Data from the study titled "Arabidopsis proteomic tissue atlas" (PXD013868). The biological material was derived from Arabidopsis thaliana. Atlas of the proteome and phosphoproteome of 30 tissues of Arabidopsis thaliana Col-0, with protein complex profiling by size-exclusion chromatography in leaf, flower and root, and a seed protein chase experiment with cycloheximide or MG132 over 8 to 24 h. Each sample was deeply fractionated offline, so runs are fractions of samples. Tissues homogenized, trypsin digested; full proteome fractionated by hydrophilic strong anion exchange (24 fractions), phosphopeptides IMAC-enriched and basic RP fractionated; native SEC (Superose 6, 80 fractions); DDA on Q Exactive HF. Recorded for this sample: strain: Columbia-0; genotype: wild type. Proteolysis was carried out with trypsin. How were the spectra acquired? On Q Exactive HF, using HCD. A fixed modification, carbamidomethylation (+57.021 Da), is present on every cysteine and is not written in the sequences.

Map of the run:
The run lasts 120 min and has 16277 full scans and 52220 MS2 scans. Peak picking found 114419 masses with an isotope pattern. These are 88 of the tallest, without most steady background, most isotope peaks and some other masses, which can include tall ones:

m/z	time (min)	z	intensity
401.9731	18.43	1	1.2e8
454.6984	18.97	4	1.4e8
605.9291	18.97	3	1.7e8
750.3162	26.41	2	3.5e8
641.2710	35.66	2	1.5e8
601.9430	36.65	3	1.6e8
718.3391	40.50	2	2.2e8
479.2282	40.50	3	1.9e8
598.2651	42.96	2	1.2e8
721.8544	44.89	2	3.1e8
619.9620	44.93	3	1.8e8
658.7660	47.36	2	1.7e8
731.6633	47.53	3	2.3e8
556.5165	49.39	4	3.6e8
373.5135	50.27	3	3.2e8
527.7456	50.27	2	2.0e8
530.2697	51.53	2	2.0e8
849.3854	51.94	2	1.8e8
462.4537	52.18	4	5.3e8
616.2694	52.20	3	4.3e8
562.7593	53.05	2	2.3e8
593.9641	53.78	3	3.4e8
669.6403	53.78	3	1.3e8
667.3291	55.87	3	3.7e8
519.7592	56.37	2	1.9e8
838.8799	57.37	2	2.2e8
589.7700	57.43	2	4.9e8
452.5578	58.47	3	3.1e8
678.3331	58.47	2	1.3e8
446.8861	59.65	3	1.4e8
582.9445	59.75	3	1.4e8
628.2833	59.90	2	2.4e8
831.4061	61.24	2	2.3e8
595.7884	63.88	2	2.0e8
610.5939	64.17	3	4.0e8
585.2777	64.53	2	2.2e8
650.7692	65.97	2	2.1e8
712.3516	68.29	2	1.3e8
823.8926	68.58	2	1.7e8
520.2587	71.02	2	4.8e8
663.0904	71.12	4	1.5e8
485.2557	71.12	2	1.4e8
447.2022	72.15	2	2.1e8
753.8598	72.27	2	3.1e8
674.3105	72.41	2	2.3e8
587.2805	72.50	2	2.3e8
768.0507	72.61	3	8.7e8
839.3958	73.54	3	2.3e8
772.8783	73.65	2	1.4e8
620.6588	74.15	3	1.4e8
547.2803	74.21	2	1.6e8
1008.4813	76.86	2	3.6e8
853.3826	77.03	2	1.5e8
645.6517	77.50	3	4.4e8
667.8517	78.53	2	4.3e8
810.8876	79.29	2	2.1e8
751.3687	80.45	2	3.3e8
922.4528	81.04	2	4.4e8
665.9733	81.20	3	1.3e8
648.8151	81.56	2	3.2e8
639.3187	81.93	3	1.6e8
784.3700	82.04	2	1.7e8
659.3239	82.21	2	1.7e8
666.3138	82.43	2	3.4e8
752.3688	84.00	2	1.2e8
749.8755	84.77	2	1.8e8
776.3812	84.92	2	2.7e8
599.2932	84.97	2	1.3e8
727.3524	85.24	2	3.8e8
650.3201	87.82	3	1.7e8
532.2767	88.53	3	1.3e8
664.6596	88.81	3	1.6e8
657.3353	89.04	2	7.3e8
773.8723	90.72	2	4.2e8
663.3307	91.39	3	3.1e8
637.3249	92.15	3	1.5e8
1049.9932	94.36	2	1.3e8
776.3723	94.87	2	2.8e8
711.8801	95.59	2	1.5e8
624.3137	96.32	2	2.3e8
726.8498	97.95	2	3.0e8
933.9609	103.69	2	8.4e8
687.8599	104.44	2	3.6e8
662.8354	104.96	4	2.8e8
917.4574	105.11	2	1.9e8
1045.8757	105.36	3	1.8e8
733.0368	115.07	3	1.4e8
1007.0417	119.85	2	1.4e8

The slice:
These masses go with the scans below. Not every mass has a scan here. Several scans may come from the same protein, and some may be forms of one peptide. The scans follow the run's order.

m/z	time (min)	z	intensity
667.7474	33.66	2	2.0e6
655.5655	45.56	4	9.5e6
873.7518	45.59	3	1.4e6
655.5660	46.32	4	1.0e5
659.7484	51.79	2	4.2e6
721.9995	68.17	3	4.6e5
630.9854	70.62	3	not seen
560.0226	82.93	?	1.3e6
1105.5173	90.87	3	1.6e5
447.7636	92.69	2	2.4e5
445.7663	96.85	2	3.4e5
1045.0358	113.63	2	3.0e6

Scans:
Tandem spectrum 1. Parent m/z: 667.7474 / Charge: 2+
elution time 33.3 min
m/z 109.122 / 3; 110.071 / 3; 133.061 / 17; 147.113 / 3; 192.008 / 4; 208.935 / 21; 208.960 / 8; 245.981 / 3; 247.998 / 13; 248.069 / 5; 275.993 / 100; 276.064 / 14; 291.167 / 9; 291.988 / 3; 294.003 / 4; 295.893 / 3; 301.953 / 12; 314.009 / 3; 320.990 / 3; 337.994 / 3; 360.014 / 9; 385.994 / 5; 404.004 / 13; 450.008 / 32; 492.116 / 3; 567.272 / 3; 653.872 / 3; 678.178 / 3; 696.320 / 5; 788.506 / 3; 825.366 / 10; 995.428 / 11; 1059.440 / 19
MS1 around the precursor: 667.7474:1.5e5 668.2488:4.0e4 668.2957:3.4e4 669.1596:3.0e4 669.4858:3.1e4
Identified fragments: 147.113 is y1 +K; 291.167 is y3 +GS; 567.272 is y5 +FE; 696.320 is y6 +E; 825.366 is y7 +E; 1059.440 is y9 +SM[Oxidation]; 276.064 is b2 +DC; 995.428 is y9-CH4SO; 492.116 is b4-H2O; 248.069 is a2
Best match: DCSM[Oxidation]EEFEGSK - very strong
Source protein: Protein trichome birefringence-like 16 (TBL16, F4K5L5)

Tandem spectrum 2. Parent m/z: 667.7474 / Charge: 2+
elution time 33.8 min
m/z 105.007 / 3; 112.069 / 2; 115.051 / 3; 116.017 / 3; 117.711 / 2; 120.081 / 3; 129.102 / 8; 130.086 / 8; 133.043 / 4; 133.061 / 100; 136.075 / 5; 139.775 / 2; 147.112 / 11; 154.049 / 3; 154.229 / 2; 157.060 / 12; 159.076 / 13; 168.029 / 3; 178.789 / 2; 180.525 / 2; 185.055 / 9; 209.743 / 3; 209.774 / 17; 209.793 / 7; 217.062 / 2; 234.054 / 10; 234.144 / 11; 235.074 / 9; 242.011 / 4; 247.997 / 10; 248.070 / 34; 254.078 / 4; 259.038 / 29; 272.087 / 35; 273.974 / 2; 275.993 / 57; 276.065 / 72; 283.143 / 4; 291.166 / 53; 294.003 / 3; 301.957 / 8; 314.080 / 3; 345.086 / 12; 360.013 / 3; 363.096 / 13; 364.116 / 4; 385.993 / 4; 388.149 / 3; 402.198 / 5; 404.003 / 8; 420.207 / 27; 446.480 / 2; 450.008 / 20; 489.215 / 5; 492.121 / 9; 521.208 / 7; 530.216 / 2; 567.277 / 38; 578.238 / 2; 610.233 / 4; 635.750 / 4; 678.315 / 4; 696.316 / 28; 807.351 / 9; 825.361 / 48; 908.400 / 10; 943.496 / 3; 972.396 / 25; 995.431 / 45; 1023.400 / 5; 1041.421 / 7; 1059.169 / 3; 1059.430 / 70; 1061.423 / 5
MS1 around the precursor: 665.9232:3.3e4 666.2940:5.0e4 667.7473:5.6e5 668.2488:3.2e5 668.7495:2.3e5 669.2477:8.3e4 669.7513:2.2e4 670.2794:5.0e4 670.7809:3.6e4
The same precursor as scan 1. The peaks in common include scan 1's b2, y1, y3, y5, y6, y7 and y9.
Identified fragments: 147.112 is y1 +K; 234.144 is y2 +S; 291.166 is y3 +G; 420.207 is y4 +E; 567.277 is y5 +F; 696.316 is y6 +E; 825.361 is y7 +E; 972.396 is y8 +M[Oxidation]; 1059.430 is y9 +S; 530.216 is y9^2; 610.233 is y10^2 +C; 276.065 is b2 +DC; 363.096 is b3 +S; 129.102 is y1-H2O; 130.086 is y1-NH3; 402.198 is y4-H2O; 807.351 is y7-H2O; 908.400 is y8-CH4SO; 995.431 is y9-CH4SO; 1041.421 is y9-H2O; 521.208 is y9-H2O^2; 345.086 is b3-H2O; 492.121 is b4-H2O; 248.070 is a2; 635.750 is parent-CH4SO^2; 217.062 is SM[Oxidation]-H2O internal; 235.074 is SM[Oxidation] internal; 364.116 is SM[Oxidation]E internal; 120.081 is imm F; 133.043 is imm C(cam)
Best match: DCSM[Oxidation]EEFEGSK - very strong
Source protein: Protein trichome birefringence-like 16 (TBL16, F4K5L5)

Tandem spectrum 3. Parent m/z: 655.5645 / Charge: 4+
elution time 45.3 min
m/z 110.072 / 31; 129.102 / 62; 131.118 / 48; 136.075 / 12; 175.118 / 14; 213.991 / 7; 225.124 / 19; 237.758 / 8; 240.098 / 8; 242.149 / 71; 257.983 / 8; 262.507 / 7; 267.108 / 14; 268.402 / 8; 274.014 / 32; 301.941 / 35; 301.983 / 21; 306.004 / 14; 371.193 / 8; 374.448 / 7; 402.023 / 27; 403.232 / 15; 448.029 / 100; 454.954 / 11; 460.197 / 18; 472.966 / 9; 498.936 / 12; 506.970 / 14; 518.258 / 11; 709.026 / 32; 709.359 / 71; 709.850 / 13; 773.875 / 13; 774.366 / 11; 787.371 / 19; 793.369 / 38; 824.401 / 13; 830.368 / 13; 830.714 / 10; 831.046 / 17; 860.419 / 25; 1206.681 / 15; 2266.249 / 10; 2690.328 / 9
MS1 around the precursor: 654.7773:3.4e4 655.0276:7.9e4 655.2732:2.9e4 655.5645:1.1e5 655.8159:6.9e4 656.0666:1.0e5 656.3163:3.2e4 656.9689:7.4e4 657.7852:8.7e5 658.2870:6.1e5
Identified fragments: 175.118 is y1 +R; 403.232 is y3 +VE; 518.258 is y4 +D; 709.359 is y12^2; 773.875 is y13^2 +E; 824.401 is y14^2 +T; 793.369 is y21^3; 242.149 is b2 +LQ; 371.193 is b3 +E; 225.124 is b2-NH3
Best match: LQEGSKEEATESERPETSLDVER - strong
Source protein: ABC transporter B family member 9 (ABCB9, Q9M0M2)

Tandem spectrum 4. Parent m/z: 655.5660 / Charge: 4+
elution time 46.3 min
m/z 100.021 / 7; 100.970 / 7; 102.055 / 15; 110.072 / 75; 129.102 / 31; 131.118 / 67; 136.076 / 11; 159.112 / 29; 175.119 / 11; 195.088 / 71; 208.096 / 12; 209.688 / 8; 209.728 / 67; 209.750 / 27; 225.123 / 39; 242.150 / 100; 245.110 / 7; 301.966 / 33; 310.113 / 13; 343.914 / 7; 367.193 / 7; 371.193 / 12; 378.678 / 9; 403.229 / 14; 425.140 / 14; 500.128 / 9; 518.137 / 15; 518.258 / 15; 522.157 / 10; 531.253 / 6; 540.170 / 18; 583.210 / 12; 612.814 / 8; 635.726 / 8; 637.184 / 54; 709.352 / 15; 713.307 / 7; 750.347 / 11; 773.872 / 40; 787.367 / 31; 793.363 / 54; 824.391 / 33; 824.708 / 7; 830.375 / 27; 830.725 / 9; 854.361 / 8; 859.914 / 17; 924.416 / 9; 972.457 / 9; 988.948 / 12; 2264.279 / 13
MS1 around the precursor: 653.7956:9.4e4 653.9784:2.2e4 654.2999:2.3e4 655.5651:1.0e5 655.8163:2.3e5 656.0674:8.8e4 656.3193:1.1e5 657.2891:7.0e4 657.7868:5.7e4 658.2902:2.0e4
The same precursor as scan 3. Recurring here: that scan's b3, y1, y3, y4, y12^2, y13^2, y14^2 and y21^3.
Identified fragments: 175.119 is y1 +R; 403.229 is y3 +VE; 518.258 is y4 +D; 709.352 is y12^2; 773.872 is y13^2 +E; 824.391 is y14^2 +T; 859.914 is y15^2 +A; 924.416 is y16^2 +E; 988.948 is y17^2 +E; 750.347 is y20^3 +GSK; 793.363 is y21^3 +E; 242.150 is b2 +LQ; 371.193 is b3 +E; 972.457 is b9; 225.123 is b2-NH3; 102.055 is imm E
Best match: LQEGSKEEATESERPETSLDVER - very strong
Source protein: ABC transporter B family member 9 (ABCB9, Q9M0M2)

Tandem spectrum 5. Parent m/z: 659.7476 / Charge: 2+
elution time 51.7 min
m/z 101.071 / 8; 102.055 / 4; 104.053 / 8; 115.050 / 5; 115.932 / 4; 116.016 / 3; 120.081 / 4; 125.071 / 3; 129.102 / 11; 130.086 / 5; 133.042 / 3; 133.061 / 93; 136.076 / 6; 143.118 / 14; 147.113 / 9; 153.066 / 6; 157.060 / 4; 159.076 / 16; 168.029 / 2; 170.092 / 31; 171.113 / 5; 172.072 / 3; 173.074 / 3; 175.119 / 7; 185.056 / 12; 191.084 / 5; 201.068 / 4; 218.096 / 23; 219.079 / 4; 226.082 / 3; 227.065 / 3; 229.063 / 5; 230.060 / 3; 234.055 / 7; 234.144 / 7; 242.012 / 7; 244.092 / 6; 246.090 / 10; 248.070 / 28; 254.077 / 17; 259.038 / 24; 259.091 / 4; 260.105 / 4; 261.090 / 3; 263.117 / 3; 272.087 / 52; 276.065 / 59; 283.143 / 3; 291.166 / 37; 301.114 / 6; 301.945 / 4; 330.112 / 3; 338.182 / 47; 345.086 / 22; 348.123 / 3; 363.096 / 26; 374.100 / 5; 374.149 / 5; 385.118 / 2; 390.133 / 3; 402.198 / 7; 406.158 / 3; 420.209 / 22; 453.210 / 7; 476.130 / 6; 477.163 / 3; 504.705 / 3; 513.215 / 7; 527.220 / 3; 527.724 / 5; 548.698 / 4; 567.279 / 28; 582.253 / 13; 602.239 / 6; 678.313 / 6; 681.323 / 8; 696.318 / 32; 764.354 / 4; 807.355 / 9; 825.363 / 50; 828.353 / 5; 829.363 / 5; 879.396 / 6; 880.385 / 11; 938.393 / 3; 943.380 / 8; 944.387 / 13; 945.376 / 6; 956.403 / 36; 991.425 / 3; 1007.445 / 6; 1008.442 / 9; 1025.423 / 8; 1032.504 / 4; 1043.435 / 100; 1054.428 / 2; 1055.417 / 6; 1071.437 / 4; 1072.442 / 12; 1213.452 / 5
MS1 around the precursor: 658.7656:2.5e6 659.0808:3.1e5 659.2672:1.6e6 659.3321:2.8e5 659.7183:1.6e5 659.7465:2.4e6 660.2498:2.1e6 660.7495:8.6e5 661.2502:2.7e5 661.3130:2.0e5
Against scan 1, this peptide measures about 16.00 Da lighter. Shared peaks include that scan's b2, y1, y3, y5, y6 and y7. Shifted by that mass: scan 1's y9 to 1043.435.
Identified fragments: 147.113 is y1 +K; 234.144 is y2 +S; 291.166 is y3 +G; 420.209 is y4 +E; 567.279 is y5 +F; 696.318 is y6 +E; 825.363 is y7 +E; 956.403 is y8 +M; 1043.435 is y9 +S; 602.239 is y10^2 +C; 276.065 is b2 +DC; 363.096 is b3 +S; 129.102 is y1-H2O; 130.086 is y1-NH3; 402.198 is y4-H2O; 678.313 is y6-H2O; 807.355 is y7-H2O; 938.393 is y8-H2O; 1025.423 is y9-H2O; 513.215 is y9-H2O^2; 345.086 is b3-H2O; 476.130 is b4-H2O; 248.070 is a2; 191.084 is SM-CO internal; 201.068 is SM-H2O internal; 219.079 is SM internal; 259.091 is EE internal; 261.090 is ME internal; 330.112 is SME-H2O internal; 348.123 is SME internal; 390.133 is MEE internal; 406.158 is EEF internal; 477.163 is SMEE internal; 102.055 is imm E; 104.053 is imm M; 120.081 is imm F; 133.042 is imm C(cam)
Best match: DCSMEEFEGSK - very strong
Source protein: Protein trichome birefringence-like 16 (TBL16, F4K5L5)
Further peaks fit a co-eluting peptide: NMQDM[Oxidation]VEDYR (2+), giving 175.119 is y1; 246.090 is b2; 338.182 is y2; 374.149 is b3; 453.210 is y3; 582.253 is y4; 681.323 is y5; 828.353 is y6; 943.380 is y7; 1071.437 is y8

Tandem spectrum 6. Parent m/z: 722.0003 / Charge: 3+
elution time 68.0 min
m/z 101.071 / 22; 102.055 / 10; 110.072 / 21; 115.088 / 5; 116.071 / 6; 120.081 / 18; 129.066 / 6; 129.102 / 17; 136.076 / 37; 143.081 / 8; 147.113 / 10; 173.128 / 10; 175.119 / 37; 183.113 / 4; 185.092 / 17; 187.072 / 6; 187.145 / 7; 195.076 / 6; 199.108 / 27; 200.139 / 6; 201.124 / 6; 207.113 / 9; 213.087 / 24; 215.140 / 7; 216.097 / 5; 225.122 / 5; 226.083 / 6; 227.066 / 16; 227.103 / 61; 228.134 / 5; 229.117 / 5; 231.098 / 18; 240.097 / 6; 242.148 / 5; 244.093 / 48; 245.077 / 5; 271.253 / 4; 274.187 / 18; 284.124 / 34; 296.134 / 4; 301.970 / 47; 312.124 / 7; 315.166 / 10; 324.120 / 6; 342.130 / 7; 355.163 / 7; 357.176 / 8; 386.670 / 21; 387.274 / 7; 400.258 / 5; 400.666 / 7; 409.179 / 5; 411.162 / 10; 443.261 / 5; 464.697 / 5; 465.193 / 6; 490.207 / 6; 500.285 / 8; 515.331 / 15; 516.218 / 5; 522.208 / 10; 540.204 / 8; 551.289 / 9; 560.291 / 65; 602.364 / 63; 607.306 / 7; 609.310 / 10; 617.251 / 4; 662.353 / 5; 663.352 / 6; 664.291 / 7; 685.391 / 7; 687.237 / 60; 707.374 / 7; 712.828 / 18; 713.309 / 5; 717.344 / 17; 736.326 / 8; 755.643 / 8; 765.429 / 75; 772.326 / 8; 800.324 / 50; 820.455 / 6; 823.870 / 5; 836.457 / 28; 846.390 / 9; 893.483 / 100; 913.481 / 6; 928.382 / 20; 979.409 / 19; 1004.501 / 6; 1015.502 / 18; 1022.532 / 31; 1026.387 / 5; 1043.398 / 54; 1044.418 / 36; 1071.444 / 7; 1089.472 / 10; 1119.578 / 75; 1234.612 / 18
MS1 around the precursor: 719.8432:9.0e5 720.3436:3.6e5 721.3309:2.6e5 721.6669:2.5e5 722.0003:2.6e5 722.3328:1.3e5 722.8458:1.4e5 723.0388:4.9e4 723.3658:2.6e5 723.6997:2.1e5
Identified fragments: 175.119 is y1 +R; 274.187 is y2 +V; 387.274 is y3 +L; 515.331 is y4 +Q; 602.364 is y5 +S; 765.429 is y6 +Y; 836.457 is y7 +A; 893.483 is y8 +G; 1022.532 is y9 +E; 1119.578 is y10 +P; 560.291 is y10^2; 1234.612 is y11 +D; 296.134 is b3 +GTH; 411.162 is b4 +D; 540.204 is b5 +E; 687.237 is b6 +M[Oxidation]; 800.324 is b7 +I; 400.666 is b7^2; 928.382 is b8 +Q; 464.697 is b8^2; 1043.398 is b9 +D; 522.208 is b9^2; 1004.501 is y9-H2O; 551.289 is y10-H2O^2; 736.326 is b7-CH4SO; 979.409 is b9-CH4SO; 1026.387 is b9-NH3; 772.326 is a7; 129.066 is GA internal; 185.092 is DP-CO internal; 187.072 is EG internal; 199.108 is PE-CO internal; 213.087 is DP internal; 216.097 is SQ internal; 227.066 is DE-H2O internal; 227.103 is PE internal; 242.148 is IQ internal; 244.093 is QD internal; 245.077 is DE internal; 284.124 is PEG internal; 324.120 is DPE-H2O internal; 342.130 is DPE internal; 355.163 is PEGA internal; 357.176 is IQD internal; 101.071 is imm Q; 102.055 is imm E; 110.072 is imm H; 136.076 is imm Y
Best match: GTHDEM[Oxidation]IQDPEGAYSQLVR picked at isotope +2 - very strong
Source protein: ABC transporter B family member 9 (ABCB9, Q9M0M2)

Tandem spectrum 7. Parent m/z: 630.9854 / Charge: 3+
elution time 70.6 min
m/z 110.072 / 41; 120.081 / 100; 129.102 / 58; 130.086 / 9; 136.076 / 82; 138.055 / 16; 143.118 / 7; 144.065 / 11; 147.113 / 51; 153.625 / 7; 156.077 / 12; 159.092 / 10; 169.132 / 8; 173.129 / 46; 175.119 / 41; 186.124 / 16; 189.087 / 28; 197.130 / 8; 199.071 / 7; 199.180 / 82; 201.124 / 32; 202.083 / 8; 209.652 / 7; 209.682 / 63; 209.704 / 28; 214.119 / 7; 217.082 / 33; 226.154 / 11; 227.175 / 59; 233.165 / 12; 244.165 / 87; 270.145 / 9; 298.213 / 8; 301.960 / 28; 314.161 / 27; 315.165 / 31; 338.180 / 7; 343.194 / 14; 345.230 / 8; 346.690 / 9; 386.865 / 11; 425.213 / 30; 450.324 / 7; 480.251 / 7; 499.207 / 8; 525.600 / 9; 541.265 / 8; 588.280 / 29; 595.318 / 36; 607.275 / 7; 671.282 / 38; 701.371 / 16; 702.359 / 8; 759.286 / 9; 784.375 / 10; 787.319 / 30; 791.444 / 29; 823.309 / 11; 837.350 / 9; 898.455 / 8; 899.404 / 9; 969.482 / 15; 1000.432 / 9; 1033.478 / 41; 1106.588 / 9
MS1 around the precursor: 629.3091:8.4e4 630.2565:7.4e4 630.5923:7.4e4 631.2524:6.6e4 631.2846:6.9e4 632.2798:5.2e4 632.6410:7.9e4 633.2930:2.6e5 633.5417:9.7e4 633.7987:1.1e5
Identified fragments: 175.119 is y1 +R; 671.282 is y5; 784.375 is y6 +L; 899.404 is y7 +D; 1000.432 is y8 +T; 338.180 is b3 +VHT; 425.213 is b4 +S; 595.318 is b6 +VA; 346.690 is b7^2 +P; 791.444 is b8 +V; 1106.588 is b11 +VTD; 110.072 is imm H; 136.076 is imm Y
Best match: VHTSVAPVVTDLGEM[Oxidation]YR picked at isotope +1 - very strong
Source protein: Protein transport protein SEC24 A (SEC24A, Q9SFU0)

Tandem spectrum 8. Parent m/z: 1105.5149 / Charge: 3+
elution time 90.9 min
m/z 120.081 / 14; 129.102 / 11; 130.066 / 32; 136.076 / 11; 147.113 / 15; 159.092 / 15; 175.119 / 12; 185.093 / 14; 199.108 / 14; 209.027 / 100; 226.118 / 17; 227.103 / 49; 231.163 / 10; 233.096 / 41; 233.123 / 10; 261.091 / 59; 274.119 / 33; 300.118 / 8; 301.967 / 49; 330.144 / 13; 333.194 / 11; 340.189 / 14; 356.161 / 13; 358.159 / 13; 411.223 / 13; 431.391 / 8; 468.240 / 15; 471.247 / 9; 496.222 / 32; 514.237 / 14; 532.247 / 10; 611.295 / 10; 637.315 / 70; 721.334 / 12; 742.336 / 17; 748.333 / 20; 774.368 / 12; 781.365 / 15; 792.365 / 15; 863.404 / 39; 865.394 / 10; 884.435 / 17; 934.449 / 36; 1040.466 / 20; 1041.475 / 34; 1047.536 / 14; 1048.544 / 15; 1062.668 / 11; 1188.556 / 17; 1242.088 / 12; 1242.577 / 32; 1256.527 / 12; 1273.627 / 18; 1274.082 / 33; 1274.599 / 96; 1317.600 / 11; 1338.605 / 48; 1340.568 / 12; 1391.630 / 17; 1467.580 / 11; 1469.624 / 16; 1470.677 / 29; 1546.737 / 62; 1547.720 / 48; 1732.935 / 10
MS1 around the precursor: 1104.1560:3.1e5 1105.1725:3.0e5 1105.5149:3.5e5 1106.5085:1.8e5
Identified fragments: none
Best match: unidentified

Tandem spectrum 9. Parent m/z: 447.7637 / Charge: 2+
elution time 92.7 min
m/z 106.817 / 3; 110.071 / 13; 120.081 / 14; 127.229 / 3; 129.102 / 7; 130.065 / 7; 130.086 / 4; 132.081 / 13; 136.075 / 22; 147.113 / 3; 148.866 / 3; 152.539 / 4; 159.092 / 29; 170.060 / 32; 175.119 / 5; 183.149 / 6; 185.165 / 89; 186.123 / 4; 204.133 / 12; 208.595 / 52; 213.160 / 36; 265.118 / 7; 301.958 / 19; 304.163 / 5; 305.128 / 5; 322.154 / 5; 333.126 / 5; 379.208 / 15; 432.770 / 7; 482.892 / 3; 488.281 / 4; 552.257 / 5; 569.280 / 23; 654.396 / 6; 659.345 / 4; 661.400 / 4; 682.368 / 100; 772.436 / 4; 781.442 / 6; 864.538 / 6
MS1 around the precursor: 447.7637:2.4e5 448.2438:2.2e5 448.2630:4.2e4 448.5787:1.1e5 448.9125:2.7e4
Identified fragments: 175.119 is y1 +R; 379.208 is y3 +FG; 569.280 is y4 +W[Trp->Kynurenin]; 682.368 is y5 +L; 781.442 is y6 +V; 213.160 is b2 +LV; 552.257 is y4-NH3; 185.165 is a2; 304.163 is LW[Trp->Kynurenin] internal; 120.081 is imm F; 159.092 is imm W
Best match: LVLW[Trp->Kynurenin]FGR - strong
Source protein: Protein transport protein SEC24 A (SEC24A, Q9SFU0)

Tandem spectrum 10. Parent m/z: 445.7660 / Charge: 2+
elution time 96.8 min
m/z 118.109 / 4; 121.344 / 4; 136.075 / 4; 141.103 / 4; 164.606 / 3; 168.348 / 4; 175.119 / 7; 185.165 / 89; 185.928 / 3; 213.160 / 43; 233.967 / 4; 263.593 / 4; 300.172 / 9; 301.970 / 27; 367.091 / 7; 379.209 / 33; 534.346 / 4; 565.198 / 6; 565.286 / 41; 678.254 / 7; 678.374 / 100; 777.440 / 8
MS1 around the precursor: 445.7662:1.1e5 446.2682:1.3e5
Relative to scan 9, this peptide measures about 4.00 Da lighter. Recurring here: that scan's b2, y1 and y3. Moved by the same mass: scan 9's y4 to 565.286, y5 to 678.374, y6 to 777.440.
Identified fragments: 175.119 is y1 +R; 379.209 is y3 +FG; 565.286 is y4 +W; 678.374 is y5 +L; 777.440 is y6 +V; 213.160 is b2 +LV; 185.165 is a2; 300.172 is LW internal
Best match: LVLWFGR - very strong
Source protein: Protein transport protein SEC24 A (SEC24A, Q9SFU0)

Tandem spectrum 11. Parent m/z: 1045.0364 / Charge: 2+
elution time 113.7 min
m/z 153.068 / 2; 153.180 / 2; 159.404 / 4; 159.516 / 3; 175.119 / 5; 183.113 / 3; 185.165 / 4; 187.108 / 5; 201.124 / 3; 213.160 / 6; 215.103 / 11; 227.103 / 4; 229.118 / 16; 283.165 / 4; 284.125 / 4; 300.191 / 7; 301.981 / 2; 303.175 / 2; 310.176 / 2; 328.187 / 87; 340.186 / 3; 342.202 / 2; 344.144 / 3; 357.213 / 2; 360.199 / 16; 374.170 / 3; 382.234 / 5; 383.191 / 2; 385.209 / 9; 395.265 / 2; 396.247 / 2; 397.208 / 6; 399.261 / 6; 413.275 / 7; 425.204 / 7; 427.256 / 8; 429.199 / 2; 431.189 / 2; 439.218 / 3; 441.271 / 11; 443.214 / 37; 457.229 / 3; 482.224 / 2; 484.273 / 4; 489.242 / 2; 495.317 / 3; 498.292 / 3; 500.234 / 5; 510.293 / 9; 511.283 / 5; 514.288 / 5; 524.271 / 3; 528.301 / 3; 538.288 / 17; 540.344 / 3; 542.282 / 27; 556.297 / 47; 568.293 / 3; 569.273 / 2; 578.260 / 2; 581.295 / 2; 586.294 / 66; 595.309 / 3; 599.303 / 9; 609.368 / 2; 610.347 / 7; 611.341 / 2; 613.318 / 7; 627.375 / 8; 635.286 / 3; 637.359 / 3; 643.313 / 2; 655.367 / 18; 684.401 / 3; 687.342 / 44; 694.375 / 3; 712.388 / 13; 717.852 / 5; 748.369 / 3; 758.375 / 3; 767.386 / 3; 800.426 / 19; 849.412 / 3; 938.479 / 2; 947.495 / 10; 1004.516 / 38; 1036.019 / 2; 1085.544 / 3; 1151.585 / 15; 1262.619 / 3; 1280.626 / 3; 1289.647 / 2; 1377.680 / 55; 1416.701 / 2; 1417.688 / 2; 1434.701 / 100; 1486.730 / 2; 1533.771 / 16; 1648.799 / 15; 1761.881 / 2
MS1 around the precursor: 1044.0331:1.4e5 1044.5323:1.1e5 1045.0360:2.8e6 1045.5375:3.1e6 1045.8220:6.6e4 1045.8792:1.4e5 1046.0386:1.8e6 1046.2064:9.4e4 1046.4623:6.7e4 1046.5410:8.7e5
Identified fragments: 175.119 is y1 +R; 303.175 is y3 +GA; 360.199 is y4 +G; 489.242 is y5 +E; 586.294 is y6 +P; 687.342 is y7 +T; 800.426 is y8 +I; 947.495 is y9 +F; 1004.516 is y10 +G; 1151.585 is y11 +F; 1280.626 is y12 +E; 1377.680 is y13 +P; 1434.701 is y14 +G; 717.852 is y14^2; 1533.771 is y15 +V; 767.386 is y15^2; 1648.799 is y16 +D; 1761.881 is y17 +L; 229.118 is b2 +LD; 328.187 is b3 +V; 441.271 is b4 +L; 556.297 is b5 +D; 655.367 is b6 +V; 712.388 is b7 +G; 938.479 is b9 +PE; 1085.544 is b10 +F; 1289.647 is b12 +GF; 569.273 is y6-NH3; 1262.619 is y12-H2O; 1416.701 is y14-H2O; 310.176 is b3-H2O; 538.288 is b5-H2O; 637.359 is b6-H2O; 694.375 is b7-H2O; 201.124 is a2; 300.191 is a3; 413.275 is a4; 528.301 is a5; 627.375 is a6; 1036.019 is parent-H2O^2; 185.165 is VL-CO internal; 187.108 is DV-CO internal; 213.160 is VL internal; 215.103 is DV internal; 227.103 is PE internal; 284.125 is GPE internal; 374.170 is PEF internal; 383.191 is VGPE internal; 385.209 is LDVG internal; 427.256 is VLDV internal; 431.189 is GPEF internal; 443.214 is DVLD internal; 578.260 is PEFGF internal
Best match: LDVLDVGPEFGFITPEGGAR - very strong
Source protein: Protein trichome birefringence-like 16 (TBL16, F4K5L5)

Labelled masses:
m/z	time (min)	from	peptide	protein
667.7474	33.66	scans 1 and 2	DCSM[Oxidation]EEFEGSK	TBL16
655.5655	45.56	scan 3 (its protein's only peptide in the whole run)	LQEGSKEEATESERPETSLDVER	ABCB9 (rests on one peptide)
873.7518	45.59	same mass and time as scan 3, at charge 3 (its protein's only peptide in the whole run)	LQEGSKEEATESERPETSLDVER	ABCB9 (rests on one peptide)
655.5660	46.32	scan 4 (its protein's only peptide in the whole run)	LQEGSKEEATESERPETSLDVER	ABCB9 (rests on one peptide)
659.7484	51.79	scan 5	DCSMEEFEGSK	TBL16
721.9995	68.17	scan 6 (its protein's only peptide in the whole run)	GTHDEM[Oxidation]IQDPEGAYSQLVR picked at isotope +2	ABCB9 (rests on one peptide)
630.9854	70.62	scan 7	VHTSVAPVVTDLGEM[Oxidation]YR picked at isotope +1	SEC24A
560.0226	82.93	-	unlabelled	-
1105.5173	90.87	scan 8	unlabelled	-
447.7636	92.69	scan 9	LVLW[Trp->Kynurenin]FGR	SEC24A
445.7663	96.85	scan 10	LVLWFGR	SEC24A
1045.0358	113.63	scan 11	LDVLDVGPEFGFITPEGGAR	TBL16

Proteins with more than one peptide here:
- Scans 1, 2, 5 and 11: 2 peptides of Protein trichome birefringence-like 16 (TBL16, F4K5L5). These scans cover residues 262-272 and 308-327 of its 551 residues.
- Scans 3, 4 and 6: 2 peptides of ABC transporter B family member 9 (ABCB9, Q9M0M2). These scans cover residues 573-614 of its 1236 residues.
- Scans 7, 9 and 10: 2 peptides of Protein transport protein SEC24 A (SEC24A, Q9SFU0). These scans cover residues 761-777 and 935-941 of its 1038 residues.